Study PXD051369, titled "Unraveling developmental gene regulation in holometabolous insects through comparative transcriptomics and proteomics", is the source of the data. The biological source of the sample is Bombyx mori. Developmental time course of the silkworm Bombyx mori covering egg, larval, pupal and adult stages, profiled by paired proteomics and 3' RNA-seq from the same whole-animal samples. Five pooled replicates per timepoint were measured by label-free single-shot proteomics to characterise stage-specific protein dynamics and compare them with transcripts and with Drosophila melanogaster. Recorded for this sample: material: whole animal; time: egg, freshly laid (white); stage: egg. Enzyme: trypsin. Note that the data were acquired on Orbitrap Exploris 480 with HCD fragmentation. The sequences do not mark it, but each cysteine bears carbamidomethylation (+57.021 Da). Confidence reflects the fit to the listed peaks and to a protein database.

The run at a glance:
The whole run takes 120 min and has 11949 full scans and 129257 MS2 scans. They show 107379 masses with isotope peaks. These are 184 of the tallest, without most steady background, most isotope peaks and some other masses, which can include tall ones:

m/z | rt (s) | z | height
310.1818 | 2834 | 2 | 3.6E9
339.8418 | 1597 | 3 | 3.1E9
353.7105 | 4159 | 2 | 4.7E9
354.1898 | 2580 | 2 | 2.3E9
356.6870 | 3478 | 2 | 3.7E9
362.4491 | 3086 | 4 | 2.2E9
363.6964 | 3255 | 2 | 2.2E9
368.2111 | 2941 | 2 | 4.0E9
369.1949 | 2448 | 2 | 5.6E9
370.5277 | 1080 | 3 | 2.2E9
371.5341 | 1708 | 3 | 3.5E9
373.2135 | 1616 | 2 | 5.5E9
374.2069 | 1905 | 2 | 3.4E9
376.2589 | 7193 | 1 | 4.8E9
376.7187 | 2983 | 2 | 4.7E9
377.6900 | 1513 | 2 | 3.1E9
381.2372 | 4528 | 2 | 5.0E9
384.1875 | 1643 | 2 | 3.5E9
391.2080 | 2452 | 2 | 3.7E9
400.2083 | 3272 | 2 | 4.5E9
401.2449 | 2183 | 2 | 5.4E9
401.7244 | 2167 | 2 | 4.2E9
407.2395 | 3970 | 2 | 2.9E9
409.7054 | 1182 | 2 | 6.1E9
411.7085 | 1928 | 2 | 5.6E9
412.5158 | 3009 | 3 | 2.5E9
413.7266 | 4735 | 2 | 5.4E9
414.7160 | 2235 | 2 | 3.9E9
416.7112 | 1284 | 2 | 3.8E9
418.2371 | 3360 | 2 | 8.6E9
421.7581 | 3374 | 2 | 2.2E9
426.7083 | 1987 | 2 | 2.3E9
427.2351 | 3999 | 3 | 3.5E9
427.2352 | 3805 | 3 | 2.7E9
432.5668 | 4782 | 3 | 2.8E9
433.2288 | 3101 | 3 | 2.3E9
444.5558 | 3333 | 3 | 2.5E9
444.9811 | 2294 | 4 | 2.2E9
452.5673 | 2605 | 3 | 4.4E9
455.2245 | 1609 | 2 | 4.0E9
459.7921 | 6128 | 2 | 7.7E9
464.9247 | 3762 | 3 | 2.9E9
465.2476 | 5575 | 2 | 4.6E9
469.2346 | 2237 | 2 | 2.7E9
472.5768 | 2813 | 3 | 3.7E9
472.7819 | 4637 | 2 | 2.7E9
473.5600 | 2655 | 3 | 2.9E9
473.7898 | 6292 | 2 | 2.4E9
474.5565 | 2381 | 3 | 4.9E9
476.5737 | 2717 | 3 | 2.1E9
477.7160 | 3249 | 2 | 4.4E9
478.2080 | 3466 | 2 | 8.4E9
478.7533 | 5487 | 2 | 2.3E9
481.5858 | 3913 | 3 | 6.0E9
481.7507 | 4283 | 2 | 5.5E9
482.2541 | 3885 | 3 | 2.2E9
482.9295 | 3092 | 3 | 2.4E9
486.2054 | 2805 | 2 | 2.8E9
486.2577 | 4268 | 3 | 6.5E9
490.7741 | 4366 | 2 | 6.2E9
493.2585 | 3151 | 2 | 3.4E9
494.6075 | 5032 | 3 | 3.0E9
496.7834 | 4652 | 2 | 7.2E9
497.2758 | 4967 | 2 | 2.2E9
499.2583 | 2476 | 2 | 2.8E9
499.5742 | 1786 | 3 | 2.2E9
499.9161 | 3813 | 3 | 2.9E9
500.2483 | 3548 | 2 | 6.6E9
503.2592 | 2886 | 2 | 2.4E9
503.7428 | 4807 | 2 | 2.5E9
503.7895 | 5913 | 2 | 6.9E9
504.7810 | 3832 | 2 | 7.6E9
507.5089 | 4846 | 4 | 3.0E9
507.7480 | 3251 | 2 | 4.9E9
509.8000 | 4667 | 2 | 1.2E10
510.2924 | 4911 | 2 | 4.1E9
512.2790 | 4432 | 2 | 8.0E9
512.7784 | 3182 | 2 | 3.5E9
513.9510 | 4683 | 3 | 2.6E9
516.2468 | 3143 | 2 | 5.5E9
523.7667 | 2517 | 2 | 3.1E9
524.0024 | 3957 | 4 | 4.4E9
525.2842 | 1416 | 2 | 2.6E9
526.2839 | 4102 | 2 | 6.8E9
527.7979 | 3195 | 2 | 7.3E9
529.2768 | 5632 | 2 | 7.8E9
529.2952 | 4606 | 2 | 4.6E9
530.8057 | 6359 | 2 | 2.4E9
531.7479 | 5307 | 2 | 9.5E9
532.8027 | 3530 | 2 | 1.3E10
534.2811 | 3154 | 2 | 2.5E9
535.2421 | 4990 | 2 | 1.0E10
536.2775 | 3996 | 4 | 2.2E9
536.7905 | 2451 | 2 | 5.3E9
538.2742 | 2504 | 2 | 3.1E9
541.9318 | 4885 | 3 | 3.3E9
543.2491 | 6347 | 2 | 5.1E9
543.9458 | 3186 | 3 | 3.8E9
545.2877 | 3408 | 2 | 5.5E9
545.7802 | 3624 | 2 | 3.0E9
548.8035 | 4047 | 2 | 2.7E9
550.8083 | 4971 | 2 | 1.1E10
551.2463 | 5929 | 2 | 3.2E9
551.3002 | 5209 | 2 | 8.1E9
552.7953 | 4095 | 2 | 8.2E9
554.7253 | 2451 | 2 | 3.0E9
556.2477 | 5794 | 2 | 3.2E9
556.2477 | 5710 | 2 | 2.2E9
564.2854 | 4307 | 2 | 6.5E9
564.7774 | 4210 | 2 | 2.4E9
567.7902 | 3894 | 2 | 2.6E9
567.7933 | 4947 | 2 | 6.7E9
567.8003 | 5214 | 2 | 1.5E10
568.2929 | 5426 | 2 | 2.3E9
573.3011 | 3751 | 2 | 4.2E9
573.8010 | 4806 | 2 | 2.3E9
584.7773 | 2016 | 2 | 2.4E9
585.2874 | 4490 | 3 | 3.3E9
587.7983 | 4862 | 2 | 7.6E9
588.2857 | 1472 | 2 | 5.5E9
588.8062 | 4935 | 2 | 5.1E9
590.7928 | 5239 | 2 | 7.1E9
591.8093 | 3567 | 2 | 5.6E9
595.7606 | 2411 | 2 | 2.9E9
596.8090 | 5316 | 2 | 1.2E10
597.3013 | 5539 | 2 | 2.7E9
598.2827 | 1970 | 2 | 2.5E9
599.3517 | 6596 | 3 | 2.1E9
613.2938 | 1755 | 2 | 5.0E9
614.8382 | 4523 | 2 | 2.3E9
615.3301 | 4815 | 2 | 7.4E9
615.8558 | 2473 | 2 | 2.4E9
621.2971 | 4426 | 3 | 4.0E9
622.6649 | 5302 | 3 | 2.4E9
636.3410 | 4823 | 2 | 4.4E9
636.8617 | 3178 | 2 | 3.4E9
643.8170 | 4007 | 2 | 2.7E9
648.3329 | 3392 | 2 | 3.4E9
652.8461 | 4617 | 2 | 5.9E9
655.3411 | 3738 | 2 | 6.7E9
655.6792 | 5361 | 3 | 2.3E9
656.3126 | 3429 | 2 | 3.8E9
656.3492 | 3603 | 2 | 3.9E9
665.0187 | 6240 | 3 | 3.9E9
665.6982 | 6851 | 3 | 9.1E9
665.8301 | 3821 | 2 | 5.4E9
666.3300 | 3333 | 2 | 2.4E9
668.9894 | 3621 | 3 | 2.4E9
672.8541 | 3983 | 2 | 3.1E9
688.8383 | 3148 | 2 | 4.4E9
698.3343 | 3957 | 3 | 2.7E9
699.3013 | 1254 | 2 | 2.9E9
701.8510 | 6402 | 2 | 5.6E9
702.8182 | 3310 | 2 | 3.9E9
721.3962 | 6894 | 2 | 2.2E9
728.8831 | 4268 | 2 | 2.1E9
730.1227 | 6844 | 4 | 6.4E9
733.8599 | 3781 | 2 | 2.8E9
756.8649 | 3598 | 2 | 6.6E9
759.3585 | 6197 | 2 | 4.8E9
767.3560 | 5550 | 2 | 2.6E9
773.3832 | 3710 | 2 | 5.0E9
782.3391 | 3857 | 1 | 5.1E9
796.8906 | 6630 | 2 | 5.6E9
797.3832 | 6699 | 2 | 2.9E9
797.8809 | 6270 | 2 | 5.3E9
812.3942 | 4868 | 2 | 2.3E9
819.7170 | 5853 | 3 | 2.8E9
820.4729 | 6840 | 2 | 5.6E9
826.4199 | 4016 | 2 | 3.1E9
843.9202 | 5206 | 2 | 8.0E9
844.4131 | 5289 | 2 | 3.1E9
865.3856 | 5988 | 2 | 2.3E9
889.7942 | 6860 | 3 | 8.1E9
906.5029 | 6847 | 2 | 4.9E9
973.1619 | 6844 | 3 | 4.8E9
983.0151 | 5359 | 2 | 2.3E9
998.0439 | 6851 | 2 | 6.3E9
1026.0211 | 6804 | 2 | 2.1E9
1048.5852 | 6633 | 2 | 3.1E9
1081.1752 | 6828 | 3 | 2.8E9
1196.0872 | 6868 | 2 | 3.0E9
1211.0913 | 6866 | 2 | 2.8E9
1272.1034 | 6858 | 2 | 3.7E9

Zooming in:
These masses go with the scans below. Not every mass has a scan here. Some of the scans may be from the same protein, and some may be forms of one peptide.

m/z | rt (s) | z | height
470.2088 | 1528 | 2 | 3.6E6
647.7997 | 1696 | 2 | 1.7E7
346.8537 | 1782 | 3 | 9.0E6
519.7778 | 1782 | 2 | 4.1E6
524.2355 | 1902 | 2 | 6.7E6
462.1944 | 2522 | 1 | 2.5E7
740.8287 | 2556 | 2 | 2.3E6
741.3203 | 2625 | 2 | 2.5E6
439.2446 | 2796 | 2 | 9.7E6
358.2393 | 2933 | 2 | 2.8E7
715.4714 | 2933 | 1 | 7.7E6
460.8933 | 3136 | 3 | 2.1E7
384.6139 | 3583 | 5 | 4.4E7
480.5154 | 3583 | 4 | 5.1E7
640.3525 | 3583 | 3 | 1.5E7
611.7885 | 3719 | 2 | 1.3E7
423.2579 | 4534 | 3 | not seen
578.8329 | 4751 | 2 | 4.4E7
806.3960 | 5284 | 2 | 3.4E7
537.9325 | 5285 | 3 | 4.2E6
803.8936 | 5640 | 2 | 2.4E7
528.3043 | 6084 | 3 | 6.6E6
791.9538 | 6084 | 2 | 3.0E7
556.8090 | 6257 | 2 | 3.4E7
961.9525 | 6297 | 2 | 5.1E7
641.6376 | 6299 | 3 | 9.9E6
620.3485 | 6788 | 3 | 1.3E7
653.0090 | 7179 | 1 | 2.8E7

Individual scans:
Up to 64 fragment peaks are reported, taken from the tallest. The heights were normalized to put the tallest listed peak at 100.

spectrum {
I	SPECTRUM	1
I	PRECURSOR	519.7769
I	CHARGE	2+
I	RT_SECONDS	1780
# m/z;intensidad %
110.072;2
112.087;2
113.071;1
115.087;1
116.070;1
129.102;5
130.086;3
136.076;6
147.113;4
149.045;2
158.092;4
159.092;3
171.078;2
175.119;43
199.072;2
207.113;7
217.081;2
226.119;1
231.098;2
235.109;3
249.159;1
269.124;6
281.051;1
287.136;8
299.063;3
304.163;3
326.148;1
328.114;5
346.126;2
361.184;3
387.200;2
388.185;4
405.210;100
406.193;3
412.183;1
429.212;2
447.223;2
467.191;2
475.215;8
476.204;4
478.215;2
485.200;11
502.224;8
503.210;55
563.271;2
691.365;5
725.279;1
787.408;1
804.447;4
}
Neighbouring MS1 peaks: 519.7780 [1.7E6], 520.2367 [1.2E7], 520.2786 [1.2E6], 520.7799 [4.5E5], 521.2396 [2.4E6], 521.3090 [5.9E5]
Putative peptide: AYIKDDSVK - good, 90%
Annotated peaks: 129.102 y1-H2O+, 130.086 y1-NH3+, 136.076 imm. Y, 147.113 y1+, 207.113 a2+, 235.109 b2+, 388.185 b7-H2O++, 563.271 y5+, 691.365 y6+, 804.447 y7+

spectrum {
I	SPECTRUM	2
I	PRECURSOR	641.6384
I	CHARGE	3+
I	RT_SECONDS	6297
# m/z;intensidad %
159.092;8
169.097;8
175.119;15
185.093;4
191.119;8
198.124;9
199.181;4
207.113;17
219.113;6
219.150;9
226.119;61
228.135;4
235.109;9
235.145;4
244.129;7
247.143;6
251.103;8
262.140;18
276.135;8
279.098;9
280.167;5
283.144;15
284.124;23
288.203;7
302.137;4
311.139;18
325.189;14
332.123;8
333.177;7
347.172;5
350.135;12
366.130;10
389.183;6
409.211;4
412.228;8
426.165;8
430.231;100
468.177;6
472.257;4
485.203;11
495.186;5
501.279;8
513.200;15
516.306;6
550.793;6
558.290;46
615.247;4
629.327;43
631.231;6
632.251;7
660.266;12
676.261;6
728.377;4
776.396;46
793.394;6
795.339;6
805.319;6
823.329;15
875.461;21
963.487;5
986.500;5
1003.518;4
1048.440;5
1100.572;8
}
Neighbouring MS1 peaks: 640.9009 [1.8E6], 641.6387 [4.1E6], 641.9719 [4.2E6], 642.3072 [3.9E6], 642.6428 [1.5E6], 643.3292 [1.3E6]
Putative peptide: FSDYFYPQVFAGAPADK - firm, 99%
Annotated peaks: 169.097 int. AP, 191.119 int. FA-CO, 198.124 int. PQ-CO, 207.113 a2+, 219.113 int. FA, 219.150 int. VF-CO, 226.119 int. PQ, 228.135 int. QV, 235.109 b2+, 244.129 y2-H2O+, 247.143 int. VF, 251.103 int. DY-CO, 262.140 y2+, 276.135 int. FAG, 279.098 int. DY, 283.144 int. YF-CO, 284.124 int. PAD, 311.139 int. YF, 325.189 int. PQV, 332.123 b3-H2O+, 333.177 y3+, 347.172 int. FAGA, 350.135 b3+, 366.130 int. SDY, 389.183 int. YPQ, 426.165 int. DYF, 430.231 y4+, 472.257 int. PQVF, 485.203 a4+, 495.186 b4-H2O+, 513.200 b4+, 550.793 y11++, 558.290 y6+, 629.327 y7+, 660.266 b5+, 776.396 y8+, 795.339 a6+, 805.319 b6-H2O+, 823.329 b6+, 875.461 y9+, 986.500 y10-NH3+, 1003.518 y10+, 1048.440 b8+, 1100.572 y11+

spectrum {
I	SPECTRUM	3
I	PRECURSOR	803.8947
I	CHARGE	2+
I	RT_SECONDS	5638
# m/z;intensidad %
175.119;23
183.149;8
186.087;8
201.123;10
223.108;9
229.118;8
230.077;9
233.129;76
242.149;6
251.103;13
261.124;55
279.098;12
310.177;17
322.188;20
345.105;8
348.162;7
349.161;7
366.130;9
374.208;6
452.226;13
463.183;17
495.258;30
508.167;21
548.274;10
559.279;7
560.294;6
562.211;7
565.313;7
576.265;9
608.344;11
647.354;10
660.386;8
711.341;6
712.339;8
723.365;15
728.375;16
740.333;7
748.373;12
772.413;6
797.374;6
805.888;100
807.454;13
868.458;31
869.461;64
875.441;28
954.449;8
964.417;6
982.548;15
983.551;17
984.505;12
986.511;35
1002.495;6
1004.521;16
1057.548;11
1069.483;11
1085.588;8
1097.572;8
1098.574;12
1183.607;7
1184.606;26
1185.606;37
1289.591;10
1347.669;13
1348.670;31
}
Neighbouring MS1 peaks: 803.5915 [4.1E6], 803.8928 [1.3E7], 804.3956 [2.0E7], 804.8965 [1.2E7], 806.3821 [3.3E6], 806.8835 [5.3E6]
Putative peptide: YPYSDLPYIGQYK - firm, 99%
Annotated peaks: 233.129 a2+, 261.124 b2+, 310.177 y2+, 366.130 int. YSD, 374.208 int. LPY, 463.183 int. PYSD, 495.258 y4+, 576.265 int. PYSDL, 608.344 y5+, 868.458 y7+, 1183.607 y10+

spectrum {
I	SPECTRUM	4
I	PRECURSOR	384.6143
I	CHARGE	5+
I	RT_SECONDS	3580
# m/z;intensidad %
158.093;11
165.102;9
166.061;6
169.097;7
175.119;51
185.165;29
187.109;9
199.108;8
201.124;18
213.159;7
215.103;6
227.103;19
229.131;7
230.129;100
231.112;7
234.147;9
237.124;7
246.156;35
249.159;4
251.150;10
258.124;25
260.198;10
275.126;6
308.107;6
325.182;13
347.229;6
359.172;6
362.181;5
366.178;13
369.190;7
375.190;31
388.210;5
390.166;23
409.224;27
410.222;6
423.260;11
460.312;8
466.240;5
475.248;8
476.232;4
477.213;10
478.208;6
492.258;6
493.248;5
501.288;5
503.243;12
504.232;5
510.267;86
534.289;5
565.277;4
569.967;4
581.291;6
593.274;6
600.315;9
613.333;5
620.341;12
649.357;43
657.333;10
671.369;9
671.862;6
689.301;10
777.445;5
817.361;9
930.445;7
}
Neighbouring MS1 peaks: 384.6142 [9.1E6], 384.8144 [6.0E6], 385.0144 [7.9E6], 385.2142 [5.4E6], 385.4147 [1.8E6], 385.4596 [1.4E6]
Putative peptide: LVDLHHGEQLKPEYLK - good, 90%
Annotated peaks: 185.165 a2+, 213.159 b2+, 260.198 y2+, 325.182 y5++, 423.260 y3+, 501.288 y8-NH3++, 534.289 y4-H2O+, 649.357 y5+, 671.369 y11++, 777.445 y6+

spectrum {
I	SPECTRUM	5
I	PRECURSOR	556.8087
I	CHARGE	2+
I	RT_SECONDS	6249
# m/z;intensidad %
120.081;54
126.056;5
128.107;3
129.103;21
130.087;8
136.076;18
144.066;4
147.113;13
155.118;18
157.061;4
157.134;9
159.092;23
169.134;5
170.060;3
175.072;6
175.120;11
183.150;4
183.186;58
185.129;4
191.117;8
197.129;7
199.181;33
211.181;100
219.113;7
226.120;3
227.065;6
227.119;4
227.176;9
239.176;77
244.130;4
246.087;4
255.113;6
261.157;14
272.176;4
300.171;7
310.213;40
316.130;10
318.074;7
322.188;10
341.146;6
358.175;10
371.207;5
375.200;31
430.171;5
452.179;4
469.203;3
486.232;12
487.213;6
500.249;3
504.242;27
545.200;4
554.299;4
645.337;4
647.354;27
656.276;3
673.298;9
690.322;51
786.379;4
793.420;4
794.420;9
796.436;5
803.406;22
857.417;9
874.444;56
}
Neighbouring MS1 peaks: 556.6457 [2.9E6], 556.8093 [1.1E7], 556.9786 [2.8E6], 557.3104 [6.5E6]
Putative peptide: LIPVWENNK - firm, 99%
Annotated peaks: 129.103 y1-H2O+, 130.087 y1-NH3+, 147.113 y1+, 159.092 imm. W, 199.181 a2+, 227.176 b2+, 244.130 y2-NH3+, 261.157 y2+, 310.213 int. IPV, 358.175 y3-NH3+, 375.200 y3+, 430.171 int. WEN, 486.232 y4-H2O+, 487.213 y4-NH3+, 504.242 y4+, 673.298 y5-NH3+, 690.322 y5+

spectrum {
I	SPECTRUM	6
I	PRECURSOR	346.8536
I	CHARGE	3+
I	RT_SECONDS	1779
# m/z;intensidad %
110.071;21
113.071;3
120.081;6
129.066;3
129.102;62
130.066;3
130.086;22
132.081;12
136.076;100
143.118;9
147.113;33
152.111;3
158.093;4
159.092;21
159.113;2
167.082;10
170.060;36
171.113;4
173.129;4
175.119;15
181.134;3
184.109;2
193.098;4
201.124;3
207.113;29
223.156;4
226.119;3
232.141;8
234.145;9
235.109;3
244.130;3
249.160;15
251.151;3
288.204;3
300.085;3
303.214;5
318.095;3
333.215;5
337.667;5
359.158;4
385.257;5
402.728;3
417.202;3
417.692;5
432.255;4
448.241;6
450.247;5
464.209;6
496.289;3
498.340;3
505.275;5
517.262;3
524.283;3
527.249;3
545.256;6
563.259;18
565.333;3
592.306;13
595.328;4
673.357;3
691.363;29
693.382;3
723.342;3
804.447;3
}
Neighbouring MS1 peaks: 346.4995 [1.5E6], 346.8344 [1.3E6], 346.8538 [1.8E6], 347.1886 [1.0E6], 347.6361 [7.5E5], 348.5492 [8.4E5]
Same neutral mass as scan 1, in a different charge state and at about the same time. Recurring here: scan 1's b2+, y1+, y6+ and y7+.
Putative peptide: AYIKDDSVK - firm, 99%
Annotated peaks: 129.102 y1-H2O+, 130.086 y1-NH3+, 136.076 imm. Y, 147.113 y1+, 207.113 a2+, 235.109 b2+, 244.130 int. KD, 300.085 int. DDS-H2O, 318.095 int. DDS, 333.215 y3+, 359.158 int. KDD, 402.728 y7++, 448.241 y4+, 545.256 y5-H2O+, 673.357 y6-H2O+, 691.363 y6+, 804.447 y7+

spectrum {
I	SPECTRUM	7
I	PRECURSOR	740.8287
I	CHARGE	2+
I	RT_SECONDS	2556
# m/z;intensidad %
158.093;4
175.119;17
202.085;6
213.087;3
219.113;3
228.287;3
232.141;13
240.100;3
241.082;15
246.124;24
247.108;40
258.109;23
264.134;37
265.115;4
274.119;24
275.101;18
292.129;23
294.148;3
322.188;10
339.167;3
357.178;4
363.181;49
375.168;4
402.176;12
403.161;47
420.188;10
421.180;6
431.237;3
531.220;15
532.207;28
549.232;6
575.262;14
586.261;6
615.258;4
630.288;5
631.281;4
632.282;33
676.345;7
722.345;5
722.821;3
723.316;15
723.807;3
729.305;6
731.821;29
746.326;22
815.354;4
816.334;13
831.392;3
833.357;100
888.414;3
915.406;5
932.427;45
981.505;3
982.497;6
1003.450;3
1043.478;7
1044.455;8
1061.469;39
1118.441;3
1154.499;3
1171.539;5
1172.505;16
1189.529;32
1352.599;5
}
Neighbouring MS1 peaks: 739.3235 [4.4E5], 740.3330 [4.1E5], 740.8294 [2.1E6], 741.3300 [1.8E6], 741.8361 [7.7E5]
Putative peptide: QYQEVSNGPDMGR - firm, 99%
Annotated peaks: 158.093 y1-NH3+, 175.119 y1+, 213.087 int. PD, 232.141 y2+, 240.100 int. QE-H2O, 258.109 int. QE, 264.134 a2+, 274.119 b2-H2O+, 275.101 b2-NH3+, 292.129 b2+, 339.167 int. QEV-H2O, 357.178 int. QEV, 363.181 y3+, 402.176 b3-H2O+, 403.161 b3-NH3+, 420.188 b3+, 531.220 b4-H2O+, 532.207 b4-NH3+, 549.232 b4+, 575.262 y5+, 586.261 y11-H2O++, 615.258 y6-NH3+, 630.288 b5-H2O+, 632.282 y6+, 729.305 y7-NH3+, 731.821 prec-H2O++, 746.326 y7+, 815.354 y8-H2O+, 816.334 y8-NH3+, 833.357 y8+, 915.406 y9-NH3+, 932.427 y9+, 1003.450 b9+, 1061.469 y10+, 1172.505 y11-NH3+, 1189.529 y11+, 1352.599 y12+

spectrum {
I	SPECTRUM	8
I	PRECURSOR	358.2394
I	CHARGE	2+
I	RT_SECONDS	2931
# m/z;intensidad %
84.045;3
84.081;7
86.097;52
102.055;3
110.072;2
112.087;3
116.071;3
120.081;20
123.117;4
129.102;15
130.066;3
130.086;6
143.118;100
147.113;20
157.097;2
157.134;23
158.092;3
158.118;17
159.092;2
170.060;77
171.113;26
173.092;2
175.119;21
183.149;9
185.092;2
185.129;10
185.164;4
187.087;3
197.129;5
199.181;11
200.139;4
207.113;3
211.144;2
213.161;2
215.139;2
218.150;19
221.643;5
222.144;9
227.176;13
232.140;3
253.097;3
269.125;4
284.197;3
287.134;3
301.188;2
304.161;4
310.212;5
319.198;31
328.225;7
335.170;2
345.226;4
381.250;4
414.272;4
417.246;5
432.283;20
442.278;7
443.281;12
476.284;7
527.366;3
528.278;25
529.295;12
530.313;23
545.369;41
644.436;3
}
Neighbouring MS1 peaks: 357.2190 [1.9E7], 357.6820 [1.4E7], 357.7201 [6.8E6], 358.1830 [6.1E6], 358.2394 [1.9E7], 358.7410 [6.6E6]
Putative peptide: AVLLTAK - firm, 99%
Annotated peaks: 84.081 imm. K-NH3, 86.097 imm. L/I, 129.102 y1-H2O+, 130.086 y1-NH3+, 143.118 a2+, 147.113 y1+, 171.113 b2+, 173.092 int. TA, 185.164 int. VL-CO, 197.129 int. LT-H2O, 199.181 int. LL-CO, 200.139 y2-H2O+, 213.161 int. VL, 215.139 int. LT, 218.150 y2+, 227.176 int. LL, 284.197 b3+, 301.188 y3-H2O+, 310.212 int. LLT-H2O, 319.198 y3+, 328.225 int. LLT, 414.272 y4-H2O+, 432.283 y4+, 545.369 y5+, 644.436 y6+

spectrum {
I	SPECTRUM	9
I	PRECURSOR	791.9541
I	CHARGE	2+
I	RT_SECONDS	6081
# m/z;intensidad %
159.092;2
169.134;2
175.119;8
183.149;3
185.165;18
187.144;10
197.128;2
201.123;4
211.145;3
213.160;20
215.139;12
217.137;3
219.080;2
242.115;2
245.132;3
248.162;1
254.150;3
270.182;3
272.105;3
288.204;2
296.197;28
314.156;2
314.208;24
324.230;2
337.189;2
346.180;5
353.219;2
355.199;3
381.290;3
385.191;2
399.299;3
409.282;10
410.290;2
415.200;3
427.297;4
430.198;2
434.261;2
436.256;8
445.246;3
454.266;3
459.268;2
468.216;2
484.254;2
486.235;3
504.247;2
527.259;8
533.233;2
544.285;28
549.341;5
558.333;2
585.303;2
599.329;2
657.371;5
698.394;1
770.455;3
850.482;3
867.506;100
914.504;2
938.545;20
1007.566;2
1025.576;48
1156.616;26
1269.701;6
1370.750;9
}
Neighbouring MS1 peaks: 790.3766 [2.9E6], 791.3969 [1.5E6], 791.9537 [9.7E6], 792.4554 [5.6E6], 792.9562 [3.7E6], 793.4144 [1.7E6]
Putative peptide: IVTLMSAPIIPNSAR - firm, 99%
Annotated peaks: 175.119 y1+, 183.149 int. PI-CO, 185.165 a2+, 187.144 int. TL-CO, 197.128 int. TL-H2O, 201.123 int. VT, 211.145 int. PI, 213.160 b2+, 215.139 int. TL, 217.137 int. LM-CO, 219.080 int. MS, 245.132 int. LM, 296.197 b3-H2O+, 314.208 b3+, 324.230 int. PII, 346.180 int. TLM, 399.299 a4+, 409.282 b4-H2O+, 427.297 b4+, 434.261 y8++, 445.246 int. VTLM, 527.259 y5-NH3+, 544.285 y5+, 558.333 b5+, 657.371 y6+, 698.394 b7-H2O+, 770.455 y7+, 850.482 y8-NH3+, 867.506 y8+, 938.545 y9+, 1007.566 y10-H2O+, 1025.576 y10+, 1156.616 y11+, 1269.701 y12+, 1370.750 y13+

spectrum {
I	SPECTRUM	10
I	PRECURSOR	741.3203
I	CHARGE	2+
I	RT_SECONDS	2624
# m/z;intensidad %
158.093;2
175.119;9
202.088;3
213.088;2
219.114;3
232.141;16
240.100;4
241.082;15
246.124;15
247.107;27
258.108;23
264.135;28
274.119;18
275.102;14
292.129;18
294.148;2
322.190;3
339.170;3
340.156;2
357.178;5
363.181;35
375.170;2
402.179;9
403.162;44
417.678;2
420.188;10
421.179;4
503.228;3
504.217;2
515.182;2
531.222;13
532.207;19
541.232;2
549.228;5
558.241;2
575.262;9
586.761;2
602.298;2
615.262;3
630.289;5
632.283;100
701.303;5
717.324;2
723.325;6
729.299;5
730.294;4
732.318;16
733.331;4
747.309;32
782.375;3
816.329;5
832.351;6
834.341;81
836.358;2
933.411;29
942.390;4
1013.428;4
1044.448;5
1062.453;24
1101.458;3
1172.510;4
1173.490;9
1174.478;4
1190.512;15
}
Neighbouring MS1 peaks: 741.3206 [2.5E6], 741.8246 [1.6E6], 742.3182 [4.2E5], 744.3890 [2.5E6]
Compared with scan 7, this peptide measures about 0.98 Da heavier. Recurring here: that scan's b2+, b3+, b4+, y1+, y2+, y3+, y5+ and y6+. Shifted by that mass: scan 7's y7+ to 747.309, y8+ to 834.341, y9+ to 933.411, y10+ to 1062.453, y11+ to 1190.512.
Putative peptide: QYQEVSN[Deamidated]GPDMGR - firm, 99%
Annotated peaks: 158.093 y1-NH3+, 175.119 y1+, 213.088 int. PD, 232.141 y2+, 240.100 int. QE-H2O, 258.108 int. QE, 264.135 a2+, 274.119 b2-H2O+, 275.102 b2-NH3+, 292.129 b2+, 357.178 int. QEV, 363.181 y3+, 402.179 b3-H2O+, 403.162 b3-NH3+, 417.678 y8++, 420.188 b3+, 531.222 b4-H2O+, 532.207 b4-NH3+, 549.228 b4+, 575.262 y5+, 615.262 y6-NH3+, 630.289 b5-H2O+, 632.283 y6+, 717.324 b6-H2O+, 729.299 y7-H2O+, 732.318 prec-H2O++, 747.309 y7+, 816.329 y8-H2O+, 832.351 b7-H2O+, 834.341 y8+, 933.411 y9+, 1044.448 y10-H2O+, 1062.453 y10+, 1101.458 b10-H2O+, 1172.510 y11-H2O+, 1173.490 y11-NH3+, 1190.512 y11+

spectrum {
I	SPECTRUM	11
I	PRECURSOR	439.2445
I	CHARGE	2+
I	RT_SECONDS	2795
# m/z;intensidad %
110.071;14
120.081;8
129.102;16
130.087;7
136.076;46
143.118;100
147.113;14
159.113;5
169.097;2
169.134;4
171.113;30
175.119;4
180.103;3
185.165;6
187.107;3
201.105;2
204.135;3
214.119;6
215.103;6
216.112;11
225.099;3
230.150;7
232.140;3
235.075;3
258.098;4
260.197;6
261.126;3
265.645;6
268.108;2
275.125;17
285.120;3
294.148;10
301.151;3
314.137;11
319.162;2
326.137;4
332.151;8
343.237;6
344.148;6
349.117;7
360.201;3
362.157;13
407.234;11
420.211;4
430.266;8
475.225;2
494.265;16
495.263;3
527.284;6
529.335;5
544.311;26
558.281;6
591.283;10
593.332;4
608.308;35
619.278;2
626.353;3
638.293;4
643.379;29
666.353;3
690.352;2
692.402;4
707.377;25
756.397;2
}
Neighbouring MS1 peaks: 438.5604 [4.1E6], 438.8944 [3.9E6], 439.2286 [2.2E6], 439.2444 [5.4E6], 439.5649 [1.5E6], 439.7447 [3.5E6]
Putative peptide: GLVNSM[Oxidation]LK - firm, 99%
Annotated peaks: 129.102 y1-H2O+, 130.087 y1-NH3+, 143.118 a2+, 147.113 y1+, 171.113 b2+, 214.119 int. VN, 235.075 int. SM[Oxidation], 260.197 y2+, 261.126 int. M[Oxidation]L, 301.151 int. VNS, 343.237 y3-CH4SO+, 349.117 int. NSM[Oxidation], 407.234 y3+, 430.266 y4-CH4SO+, 494.265 y4+, 544.311 y5-CH4SO+, 591.283 y5-NH3+, 608.308 y5+, 643.379 y6-CH4SO+, 690.352 y6-NH3+, 707.377 y6+
Probable co-eluting peptide: HHSPVYSVIM[Oxidation]K [z=3] - 275.125 b2+, 294.148 y2+, 362.157 b3+, 558.281 b5+, 593.332 y5+, 756.397 y6+

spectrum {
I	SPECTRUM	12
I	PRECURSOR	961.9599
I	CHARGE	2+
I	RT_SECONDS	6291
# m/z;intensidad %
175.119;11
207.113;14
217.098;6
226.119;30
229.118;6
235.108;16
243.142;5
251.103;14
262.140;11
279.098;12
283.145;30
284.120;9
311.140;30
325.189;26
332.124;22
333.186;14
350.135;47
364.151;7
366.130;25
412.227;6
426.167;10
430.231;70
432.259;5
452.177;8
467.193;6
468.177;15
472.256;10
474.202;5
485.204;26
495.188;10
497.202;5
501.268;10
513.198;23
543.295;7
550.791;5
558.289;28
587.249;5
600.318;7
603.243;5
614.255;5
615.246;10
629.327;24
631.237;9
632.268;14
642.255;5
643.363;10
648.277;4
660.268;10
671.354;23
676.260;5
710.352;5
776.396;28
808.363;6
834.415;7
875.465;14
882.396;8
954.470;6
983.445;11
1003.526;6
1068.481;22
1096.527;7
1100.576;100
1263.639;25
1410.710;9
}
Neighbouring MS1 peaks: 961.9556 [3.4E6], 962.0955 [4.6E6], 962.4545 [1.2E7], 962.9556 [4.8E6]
Same neutral mass as scan 2, at another charge and at about the same time. The peaks in common include scan 2's y4+, y6+, y7+, y8+, y9+, y10+, y11+ and y11++.
Putative peptide: FSDYFYPQVFAGAPADK - good, 90%
Annotated peaks: 207.113 a2+, 217.098 b2-H2O+, 226.119 int. PQ, 235.108 b2+, 251.103 int. DY-CO, 262.140 y2+, 279.098 int. DY, 283.145 int. YF-CO, 311.140 int. YF, 325.189 int. PQV, 332.124 b3-H2O+, 350.135 b3+, 366.130 int. SDY, 426.167 int. DYF, 430.231 y4+, 472.256 int. PQVF, 474.202 int. YFY, 485.204 a4+, 495.188 b4-H2O+, 501.268 y5+, 513.198 b4+, 543.295 int. PQVFA, 550.791 y11++, 558.289 y6+, 600.318 int. PQVFAG, 629.327 y7+, 642.255 b5-H2O+, 660.268 b5+, 776.396 y8+, 875.465 y9+, 1003.526 y10+, 1100.576 y11+, 1263.639 y12+, 1410.710 y13+

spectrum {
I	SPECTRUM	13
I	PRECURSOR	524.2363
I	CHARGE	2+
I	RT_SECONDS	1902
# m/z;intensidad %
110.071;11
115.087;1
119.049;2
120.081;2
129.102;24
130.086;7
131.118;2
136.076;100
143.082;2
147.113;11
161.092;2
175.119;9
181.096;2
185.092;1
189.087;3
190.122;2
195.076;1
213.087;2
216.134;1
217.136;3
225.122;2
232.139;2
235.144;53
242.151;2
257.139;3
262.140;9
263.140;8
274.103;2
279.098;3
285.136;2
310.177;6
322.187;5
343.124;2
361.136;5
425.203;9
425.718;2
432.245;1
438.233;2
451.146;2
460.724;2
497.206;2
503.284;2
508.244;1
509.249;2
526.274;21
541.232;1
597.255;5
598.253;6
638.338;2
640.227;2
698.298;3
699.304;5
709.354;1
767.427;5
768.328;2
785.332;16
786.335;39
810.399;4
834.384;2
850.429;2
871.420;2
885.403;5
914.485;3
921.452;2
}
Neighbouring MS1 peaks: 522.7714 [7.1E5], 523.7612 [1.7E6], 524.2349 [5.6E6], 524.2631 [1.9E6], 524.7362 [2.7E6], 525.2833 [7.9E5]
Putative peptide: YVSTGDYDK - firm, 99%
Annotated peaks: 129.102 y1-H2O+, 130.086 y1-NH3+, 136.076 imm. Y, 147.113 y1+, 161.092 int. ST-CO, 189.087 int. ST, 235.144 a2+, 262.140 y2+, 263.140 b2+, 274.103 int. TGD, 279.098 int. DY, 361.136 int. STGD, 425.203 y3+, 451.146 int. GDYD, 508.244 b5+, 597.255 y5+, 698.298 y6+, 768.328 b7-H2O+, 785.332 y7+, 786.335 b7+

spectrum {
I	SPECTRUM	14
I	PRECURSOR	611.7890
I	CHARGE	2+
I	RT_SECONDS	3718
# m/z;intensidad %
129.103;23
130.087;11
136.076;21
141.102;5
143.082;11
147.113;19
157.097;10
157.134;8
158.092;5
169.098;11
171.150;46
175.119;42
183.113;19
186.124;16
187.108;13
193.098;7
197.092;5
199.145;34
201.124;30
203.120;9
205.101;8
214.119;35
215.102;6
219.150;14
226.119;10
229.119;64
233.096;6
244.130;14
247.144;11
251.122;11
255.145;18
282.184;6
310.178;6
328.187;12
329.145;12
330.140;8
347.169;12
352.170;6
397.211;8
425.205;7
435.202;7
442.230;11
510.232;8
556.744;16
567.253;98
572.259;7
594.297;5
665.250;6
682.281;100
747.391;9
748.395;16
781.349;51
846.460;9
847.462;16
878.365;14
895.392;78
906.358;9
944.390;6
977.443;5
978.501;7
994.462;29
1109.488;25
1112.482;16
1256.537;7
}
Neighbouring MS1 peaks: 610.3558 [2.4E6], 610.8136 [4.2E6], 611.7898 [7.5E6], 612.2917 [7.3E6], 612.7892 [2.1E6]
Putative peptide: LDVNVDGYGDR - firm, 99%
Annotated peaks: 136.076 imm. Y, 158.092 y1-NH3+, 175.119 y1+, 186.124 int. VN-CO, 187.108 int. DV-CO, 201.124 a2+, 214.119 int. VN, 215.102 int. DV, 229.119 b2+, 310.178 b3-H2O+, 328.187 b3+, 329.145 int. DVN, 330.140 y3-NH3+, 347.169 y3+, 425.205 b4-NH3+, 442.230 b4+, 510.232 y4+, 567.253 y5+, 665.250 y6-NH3+, 682.281 y6+, 781.349 y7+, 878.365 y8-NH3+, 895.392 y8+, 977.443 y9-NH3+, 994.462 y9+, 1109.488 y10+
Probable co-eluting peptide: VVVFMGSPADQEHCQK [z=3] - 147.113 y1+, 199.145 b2+, 435.202 y3+, 572.259 y4+, 944.390 y7+, 1112.482 y9+, 1256.537 y11+

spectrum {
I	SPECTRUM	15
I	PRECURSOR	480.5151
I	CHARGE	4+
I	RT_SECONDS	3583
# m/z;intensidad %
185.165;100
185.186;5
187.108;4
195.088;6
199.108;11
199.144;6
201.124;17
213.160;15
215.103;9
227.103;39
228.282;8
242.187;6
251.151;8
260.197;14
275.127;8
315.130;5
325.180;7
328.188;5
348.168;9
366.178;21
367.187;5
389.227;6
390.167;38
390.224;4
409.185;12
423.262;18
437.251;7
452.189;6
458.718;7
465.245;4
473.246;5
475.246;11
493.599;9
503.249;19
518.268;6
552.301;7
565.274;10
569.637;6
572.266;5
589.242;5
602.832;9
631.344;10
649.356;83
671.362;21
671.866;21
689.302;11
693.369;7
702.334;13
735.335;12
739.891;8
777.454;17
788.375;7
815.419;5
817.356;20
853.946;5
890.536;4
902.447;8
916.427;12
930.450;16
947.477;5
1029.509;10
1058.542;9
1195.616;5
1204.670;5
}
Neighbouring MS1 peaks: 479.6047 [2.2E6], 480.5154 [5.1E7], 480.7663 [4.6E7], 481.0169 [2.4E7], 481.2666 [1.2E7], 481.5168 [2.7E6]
The same neutral mass as scan 4, in a different charge state and at about the same time. The peaks in common include scan 4's b2+, y2+, y3+, y5+, y5++, y6+ and y11++.
Putative peptide: LVDLHHGEQLKPEYLK - firm, 99%
Annotated peaks: 185.165 a2+, 187.108 int. VD-CO, 195.088 int. HG, 199.108 int. PE-CO, 213.160 b2+, 215.103 int. VD, 227.103 int. PE, 242.187 y2-H2O+, 251.151 int. LH, 260.197 y2+, 275.127 int. HH, 315.130 int. GEQ, 325.180 y5++, 328.188 b3+, 366.178 int. DLH, 389.227 y6++, 390.167 int. PEY, 423.262 y3+, 452.189 int. HGEQ, 465.245 int. VDLH, 493.599 y12+++, 503.249 int. PEYL, 552.301 y4+, 569.637 y14+++, 602.832 y10++, 631.344 y5-H2O+, 649.356 y5+, 671.362 y11++, 671.866 y11++ iso1, 739.891 y12++, 777.454 y6+, 853.946 y14++, 890.536 y7+, 1029.509 b9+, 1204.670 y10+

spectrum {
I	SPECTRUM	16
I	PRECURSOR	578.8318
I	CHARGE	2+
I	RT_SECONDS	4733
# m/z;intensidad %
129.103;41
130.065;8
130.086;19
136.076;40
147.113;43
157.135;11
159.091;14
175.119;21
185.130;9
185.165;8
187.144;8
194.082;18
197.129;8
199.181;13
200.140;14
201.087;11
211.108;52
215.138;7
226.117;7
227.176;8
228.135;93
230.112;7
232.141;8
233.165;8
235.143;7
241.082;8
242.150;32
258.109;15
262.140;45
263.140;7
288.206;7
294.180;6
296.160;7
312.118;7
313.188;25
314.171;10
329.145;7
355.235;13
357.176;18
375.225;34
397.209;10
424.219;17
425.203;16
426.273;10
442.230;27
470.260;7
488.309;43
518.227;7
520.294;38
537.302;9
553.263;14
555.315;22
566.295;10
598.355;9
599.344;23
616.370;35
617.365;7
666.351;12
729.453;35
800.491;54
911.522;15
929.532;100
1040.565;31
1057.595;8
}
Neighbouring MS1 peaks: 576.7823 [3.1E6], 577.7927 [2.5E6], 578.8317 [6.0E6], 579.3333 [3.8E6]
Putative peptide: VQEALQLLDK - firm, 99%
Annotated peaks: 129.103 y1-H2O+, 130.086 y1-NH3+, 147.113 y1+, 157.135 int. AL-CO, 185.130 int. AL, 199.181 int. LL-CO, 200.140 a2+, 201.087 int. EA, 211.108 b2-NH3+, 227.176 int. LL, 228.135 b2+, 230.112 int. QE-CO, 242.150 int. LQ, 258.109 int. QE, 262.140 y2+, 296.160 int. EAL-H2O, 313.188 int. ALQ, 314.171 int. EAL, 329.145 int. QEA, 355.235 int. LQL, 357.176 b3+, 375.225 y3+, 426.273 int. ALQL, 442.230 int. QEAL, 470.260 int. QLLD, 488.309 y4+, 520.294 y9-H2O++, 598.355 y5-H2O+, 599.344 y5-NH3+, 616.370 y5+, 729.453 y6+, 800.491 y7+, 911.522 y8-H2O+, 929.532 y8+, 1040.565 y9-NH3+, 1057.595 y9+

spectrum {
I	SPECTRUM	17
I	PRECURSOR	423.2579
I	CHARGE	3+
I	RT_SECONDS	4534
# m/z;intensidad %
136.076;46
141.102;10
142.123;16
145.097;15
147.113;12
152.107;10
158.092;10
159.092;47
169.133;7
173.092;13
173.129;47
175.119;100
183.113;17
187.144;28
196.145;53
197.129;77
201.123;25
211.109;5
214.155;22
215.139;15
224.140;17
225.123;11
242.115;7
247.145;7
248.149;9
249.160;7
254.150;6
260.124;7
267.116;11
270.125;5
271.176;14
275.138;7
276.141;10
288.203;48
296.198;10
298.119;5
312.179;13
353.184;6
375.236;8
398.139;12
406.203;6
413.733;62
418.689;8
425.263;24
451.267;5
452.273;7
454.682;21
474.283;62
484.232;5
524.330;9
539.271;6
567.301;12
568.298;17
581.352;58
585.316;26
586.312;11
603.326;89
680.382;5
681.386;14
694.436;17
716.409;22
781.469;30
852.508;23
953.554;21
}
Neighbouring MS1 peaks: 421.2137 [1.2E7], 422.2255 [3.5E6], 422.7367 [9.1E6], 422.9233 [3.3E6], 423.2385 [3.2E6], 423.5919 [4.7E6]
Putative peptide: LTVTASLGVIHR selected as M+1 - good, 90%
Annotated peaks: 158.092 y1-NH3+, 175.119 y1+, 187.144 a2+, 197.129 b2-H2O+, 215.139 b2+, 242.115 int. TAS-H2O, 260.124 int. TAS, 296.198 b3-H2O+, 312.179 y2+, 425.263 y3+, 524.330 y4+, 581.352 y5+, 694.436 y6+, 781.469 y7+, 852.508 y8+, 953.554 y9+

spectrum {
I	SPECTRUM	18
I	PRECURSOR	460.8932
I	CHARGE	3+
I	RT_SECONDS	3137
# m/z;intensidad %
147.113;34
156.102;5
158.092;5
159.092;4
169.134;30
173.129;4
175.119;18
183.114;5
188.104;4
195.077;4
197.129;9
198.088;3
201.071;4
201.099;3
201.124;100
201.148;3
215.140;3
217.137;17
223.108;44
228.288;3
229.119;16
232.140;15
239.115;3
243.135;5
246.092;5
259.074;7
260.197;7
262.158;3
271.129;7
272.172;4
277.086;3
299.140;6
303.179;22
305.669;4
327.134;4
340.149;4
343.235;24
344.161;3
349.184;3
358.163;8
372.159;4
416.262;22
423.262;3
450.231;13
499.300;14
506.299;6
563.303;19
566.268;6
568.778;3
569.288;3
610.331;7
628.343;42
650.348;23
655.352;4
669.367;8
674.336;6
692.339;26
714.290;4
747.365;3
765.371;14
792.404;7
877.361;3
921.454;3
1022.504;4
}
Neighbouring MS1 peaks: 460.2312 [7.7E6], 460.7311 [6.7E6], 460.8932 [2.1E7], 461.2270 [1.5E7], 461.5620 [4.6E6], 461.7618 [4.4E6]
Putative peptide: IMNTEHTMYLK - good, 90%
Annotated peaks: 147.113 y1+, 217.137 a2+, 260.197 y2+, 423.262 y3+, 568.778 y9++, 655.352 y5+, 792.404 y6+, 921.454 y7+, 1022.504 y8+
Probable co-eluting peptide: DIEM[Oxidation]LAGR [z=2] - 175.119 y1+, 229.119 b2+, 232.140 y2+, 303.179 y3+, 358.163 b3+, 416.262 y4+, 563.303 y5+, 692.339 y6+

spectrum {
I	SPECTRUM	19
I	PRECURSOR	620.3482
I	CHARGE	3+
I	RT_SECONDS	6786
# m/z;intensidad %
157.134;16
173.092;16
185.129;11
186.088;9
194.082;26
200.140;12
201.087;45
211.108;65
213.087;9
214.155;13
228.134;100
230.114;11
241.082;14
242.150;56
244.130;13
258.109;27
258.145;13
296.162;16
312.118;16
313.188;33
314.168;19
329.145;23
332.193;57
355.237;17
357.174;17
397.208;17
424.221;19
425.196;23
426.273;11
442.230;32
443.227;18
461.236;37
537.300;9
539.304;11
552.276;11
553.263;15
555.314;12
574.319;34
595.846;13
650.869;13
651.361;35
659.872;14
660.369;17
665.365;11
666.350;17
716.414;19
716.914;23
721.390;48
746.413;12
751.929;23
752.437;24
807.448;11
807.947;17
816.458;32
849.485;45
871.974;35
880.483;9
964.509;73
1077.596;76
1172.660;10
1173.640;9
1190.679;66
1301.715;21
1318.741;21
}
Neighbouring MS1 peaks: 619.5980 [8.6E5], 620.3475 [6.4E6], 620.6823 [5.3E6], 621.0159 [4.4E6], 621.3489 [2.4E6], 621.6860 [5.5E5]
Relative to scan 16, the neutral mass is about 702.37 Da heavier. The peaks in common include that scan's b2+ and b3+. Moved by the same mass: scan 16's y1+ to 849.485 (y7+ here), y2+ to 964.509 (y8+ here), y3+ to 1077.596 (y9+ here), y4+ to 1190.679 (y10+ here), y5+ to 1318.741 (y11+ here).
Putative peptide: VQEALQLLDKFLEGQK - firm, 99%
Annotated peaks: 157.134 int. AL-CO, 173.092 int. EA-CO, 185.129 int. AL, 186.088 int. GQ, 200.140 a2+, 201.087 int. EA, 211.108 b2-NH3+, 214.155 int. LQ-CO, 228.134 b2+, 230.114 int. QE-CO, 242.150 int. LQ, 244.130 int. DK, 258.109 int. QE, 258.145 y2-NH3+, 296.162 int. EAL-H2O, 313.188 int. ALQ, 314.168 int. EAL, 329.145 int. QEA, 332.193 y3+, 355.237 int. LQL, 357.174 b3+, 426.273 int. ALQL, 442.230 int. QEAL, 443.227 y4-H2O+, 461.236 y4+, 539.304 y9++, 574.319 y5+, 595.846 y10++, 650.869 y11-H2O++, 651.361 y11-NH3++, 659.872 y11++, 660.369 y11++ iso1, 716.414 y12++, 716.914 y12++ iso1, 721.390 y6+, 751.929 y13++, 752.437 y13++ iso1, 807.448 y14-H2O++, 807.947 y14-NH3++, 816.458 y14++, 849.485 y7+, 871.974 y15-NH3++, 880.483 y15++, 964.509 y8+, 1077.596 y9+, 1172.660 y10-H2O+, 1173.640 y10-NH3+, 1190.679 y10+, 1301.715 y11-NH3+, 1318.741 y11+

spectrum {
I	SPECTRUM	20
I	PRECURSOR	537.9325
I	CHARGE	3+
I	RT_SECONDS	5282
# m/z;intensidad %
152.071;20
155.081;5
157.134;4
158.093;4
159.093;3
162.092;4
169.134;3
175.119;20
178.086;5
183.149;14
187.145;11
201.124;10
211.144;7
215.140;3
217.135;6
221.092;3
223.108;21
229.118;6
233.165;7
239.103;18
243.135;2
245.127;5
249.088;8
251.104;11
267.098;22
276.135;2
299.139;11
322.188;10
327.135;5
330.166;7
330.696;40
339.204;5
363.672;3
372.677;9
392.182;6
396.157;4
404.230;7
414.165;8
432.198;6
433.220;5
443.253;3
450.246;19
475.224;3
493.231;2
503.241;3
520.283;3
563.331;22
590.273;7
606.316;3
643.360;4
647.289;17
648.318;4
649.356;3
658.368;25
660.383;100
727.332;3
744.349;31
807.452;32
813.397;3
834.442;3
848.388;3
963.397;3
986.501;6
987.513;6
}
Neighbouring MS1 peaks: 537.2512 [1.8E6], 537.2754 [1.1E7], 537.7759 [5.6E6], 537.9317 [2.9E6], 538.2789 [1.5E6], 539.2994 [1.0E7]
Putative peptide: TIDLYYVPGSAPCR - firm, 99%
Annotated peaks: 158.093 y1-NH3+, 175.119 y1+, 187.145 a2+, 215.140 b2+, 330.166 b3+, 363.672 y7-H2O++, 372.677 y7++, 432.198 y3+, 443.253 b4+, 503.241 y4+, 590.273 y5+, 606.316 b5+, 647.289 y6+, 744.349 y7+

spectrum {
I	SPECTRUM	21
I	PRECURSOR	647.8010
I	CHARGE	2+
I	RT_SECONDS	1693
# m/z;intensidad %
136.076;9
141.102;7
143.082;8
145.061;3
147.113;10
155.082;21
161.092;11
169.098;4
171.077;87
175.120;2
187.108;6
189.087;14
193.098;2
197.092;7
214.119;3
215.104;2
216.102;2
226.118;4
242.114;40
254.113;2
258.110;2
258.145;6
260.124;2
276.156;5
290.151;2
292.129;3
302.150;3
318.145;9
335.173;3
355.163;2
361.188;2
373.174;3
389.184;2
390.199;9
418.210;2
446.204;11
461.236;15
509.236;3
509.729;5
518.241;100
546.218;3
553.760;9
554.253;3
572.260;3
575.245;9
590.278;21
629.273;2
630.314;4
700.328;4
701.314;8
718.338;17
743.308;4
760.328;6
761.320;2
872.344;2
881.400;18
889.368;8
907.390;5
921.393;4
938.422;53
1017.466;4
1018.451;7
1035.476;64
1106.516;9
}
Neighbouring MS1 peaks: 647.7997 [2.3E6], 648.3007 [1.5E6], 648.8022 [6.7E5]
Putative peptide: STAPGYQEANEK - firm, 99%
Annotated peaks: 136.076 imm. Y, 141.102 int. AP-CO, 147.113 y1+, 155.082 int. PG, 161.092 a2+, 169.098 int. AP, 171.077 b2-H2O+, 189.087 b2+, 226.118 int. APG, 242.114 b3-H2O+, 258.110 int. QE, 258.145 y2-H2O+, 260.124 b3+, 276.156 y2+, 292.129 int. YQ, 318.145 int. PGY, 373.174 y3-NH3+, 389.184 int. APGY, 390.199 y3+, 446.204 int. PGYQ, 461.236 y4+, 509.236 y9-H2O++, 509.729 y9-NH3++, 518.241 y9++, 553.760 y10++, 575.245 int. PGYQE, 590.278 y5+, 700.328 y6-H2O+, 701.314 y6-NH3+, 718.338 y6+, 881.400 y7+, 921.393 y8-NH3+, 938.422 y8+, 1017.466 y9-H2O+, 1018.451 y9-NH3+, 1035.476 y9+, 1106.516 y10+

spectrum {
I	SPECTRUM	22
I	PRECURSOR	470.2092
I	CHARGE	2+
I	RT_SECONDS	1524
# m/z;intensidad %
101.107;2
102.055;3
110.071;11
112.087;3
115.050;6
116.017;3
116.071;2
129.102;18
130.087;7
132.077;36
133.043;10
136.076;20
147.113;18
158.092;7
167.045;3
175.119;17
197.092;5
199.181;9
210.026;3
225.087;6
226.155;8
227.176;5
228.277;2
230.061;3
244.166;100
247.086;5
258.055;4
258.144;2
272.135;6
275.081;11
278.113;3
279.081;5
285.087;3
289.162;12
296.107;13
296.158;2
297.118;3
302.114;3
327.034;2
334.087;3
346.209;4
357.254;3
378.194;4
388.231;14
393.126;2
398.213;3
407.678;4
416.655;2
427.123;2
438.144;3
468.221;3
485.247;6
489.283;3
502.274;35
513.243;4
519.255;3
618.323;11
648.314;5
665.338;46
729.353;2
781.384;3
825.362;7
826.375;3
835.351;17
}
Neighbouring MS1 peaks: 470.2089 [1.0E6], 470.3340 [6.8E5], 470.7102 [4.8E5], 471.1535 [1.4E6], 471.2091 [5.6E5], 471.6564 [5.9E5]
Putative peptide: NCYNVNR - firm, 99%
Annotated peaks: 112.087 imm. R-NH3, 133.043 imm. C(cam), 136.076 imm. Y, 158.092 y1-NH3+, 175.119 y1+, 247.086 a2+, 258.055 b2-NH3+, 272.135 y2-NH3+, 275.081 b2+, 289.162 y2+, 388.231 y3+, 438.144 b3+, 485.247 y4-NH3+, 502.274 y4+, 648.314 y5-NH3+, 665.338 y5+, 825.362 y6+

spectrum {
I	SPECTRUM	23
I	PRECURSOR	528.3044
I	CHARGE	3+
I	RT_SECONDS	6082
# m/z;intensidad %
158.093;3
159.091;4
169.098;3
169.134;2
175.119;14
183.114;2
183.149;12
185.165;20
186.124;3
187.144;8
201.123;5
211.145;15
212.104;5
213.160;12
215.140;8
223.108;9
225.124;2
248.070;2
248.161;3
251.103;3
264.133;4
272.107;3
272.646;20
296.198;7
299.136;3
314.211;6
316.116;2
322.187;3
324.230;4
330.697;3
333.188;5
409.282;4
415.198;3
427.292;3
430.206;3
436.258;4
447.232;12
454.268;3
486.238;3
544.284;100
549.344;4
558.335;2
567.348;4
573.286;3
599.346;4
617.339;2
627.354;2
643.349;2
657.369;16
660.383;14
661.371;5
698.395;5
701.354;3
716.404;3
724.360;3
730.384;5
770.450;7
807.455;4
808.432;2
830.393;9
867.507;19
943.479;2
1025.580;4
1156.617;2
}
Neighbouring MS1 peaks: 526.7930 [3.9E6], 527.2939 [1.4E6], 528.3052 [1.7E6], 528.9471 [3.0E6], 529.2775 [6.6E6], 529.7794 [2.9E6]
Same neutral mass as scan 9, at another charge and at about the same time. Shared peaks include that scan's b5+, y1+, y5+, y6+, y7+, y8+, y10+ and y11+.
Putative peptide: IVTLMSAPIIPNSAR - firm, 99%
Annotated peaks: 158.093 y1-NH3+, 169.098 int. AP, 175.119 y1+, 183.114 int. VT-H2O, 183.149 int. PI-CO, 185.165 a2+, 187.144 int. TL-CO, 201.123 int. VT, 211.145 int. PI, 212.104 int. PN, 213.160 b2+, 215.140 int. TL, 264.133 y5-NH3++, 272.646 y5++, 296.198 b3-H2O+, 299.136 int. PNS, 314.211 b3+, 324.230 int. PII, 333.188 y3+, 409.282 b4-H2O+, 427.292 b4+, 430.206 y4-NH3+, 447.232 y4+, 544.284 y5+, 558.335 b5+, 627.354 b6-H2O+, 657.369 y6+, 698.395 b7-H2O+, 716.404 b7+, 770.450 y7+, 867.507 y8+, 1025.580 y10+, 1156.617 y11+

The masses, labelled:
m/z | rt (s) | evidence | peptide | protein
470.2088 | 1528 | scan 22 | NCYNVNR | PPBP2
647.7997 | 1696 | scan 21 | STAPGYQEANEK | GST delta
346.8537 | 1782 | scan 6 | AYIKDDSVK | PPBP2
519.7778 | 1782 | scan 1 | AYIKDDSVK | PPBP2
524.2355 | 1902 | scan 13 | YVSTGDYDK | a variant or close relative of PPBP2
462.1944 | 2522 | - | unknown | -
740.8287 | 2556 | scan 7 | QYQEVSNGPDMGR | PPBP2
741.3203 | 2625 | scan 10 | QYQEVSN[Deamidated]GPDMGR | PPBP2
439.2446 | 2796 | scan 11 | GLVNSM[Oxidation]LK | GST delta
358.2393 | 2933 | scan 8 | AVLLTAK | GST delta
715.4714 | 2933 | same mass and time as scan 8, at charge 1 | AVLLTAK | GST delta
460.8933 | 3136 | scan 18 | IMNTEHTMYLK | a variant or close relative of PPBP2
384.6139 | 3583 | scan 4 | LVDLHHGEQLKPEYLK | GST delta
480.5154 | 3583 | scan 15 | LVDLHHGEQLKPEYLK | GST delta
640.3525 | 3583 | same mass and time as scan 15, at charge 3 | LVDLHHGEQLKPEYLK | GST delta
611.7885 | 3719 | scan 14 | LDVNVDGYGDR | a variant or close relative of PPBP2
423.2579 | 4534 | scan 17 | LTVTASLGVIHR selected as M+1 | -
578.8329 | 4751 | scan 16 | VQEALQLLDK | GST delta
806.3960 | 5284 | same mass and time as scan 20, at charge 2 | TIDLYYVPGSAPCR | GST delta
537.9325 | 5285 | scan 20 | TIDLYYVPGSAPCR | GST delta
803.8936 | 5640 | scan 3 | YPYSDLPYIGQYK | PPBP2
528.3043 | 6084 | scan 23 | IVTLMSAPIIPNSAR | PPBP2
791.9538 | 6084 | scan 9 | IVTLMSAPIIPNSAR | PPBP2
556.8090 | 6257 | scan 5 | LIPVWENNK | a variant or close relative of PPBP2
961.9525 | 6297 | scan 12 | FSDYFYPQVFAGAPADK | GST delta
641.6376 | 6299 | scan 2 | FSDYFYPQVFAGAPADK | GST delta
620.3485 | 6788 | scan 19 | VQEALQLLDKFLEGQK | GST delta
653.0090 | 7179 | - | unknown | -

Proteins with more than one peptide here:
- Scans 1, 3, 5, 6, 7, 9, 10, 13, 14, 18, 22 and 23: 9 peptides of Paralytic peptide binding protein 2 (PPBP2, B5BSX5) or of its close relatives.
- Scans 2, 4, 8, 11, 12, 15, 16, 19, 20 and 21: 8 peptides of Glutathione S-transferase delta (GST delta, Q60GK5). These scans cover residues 2-22, 32-47, 110-126, 132-147, 190-201 and 208-215 of its 216 residues.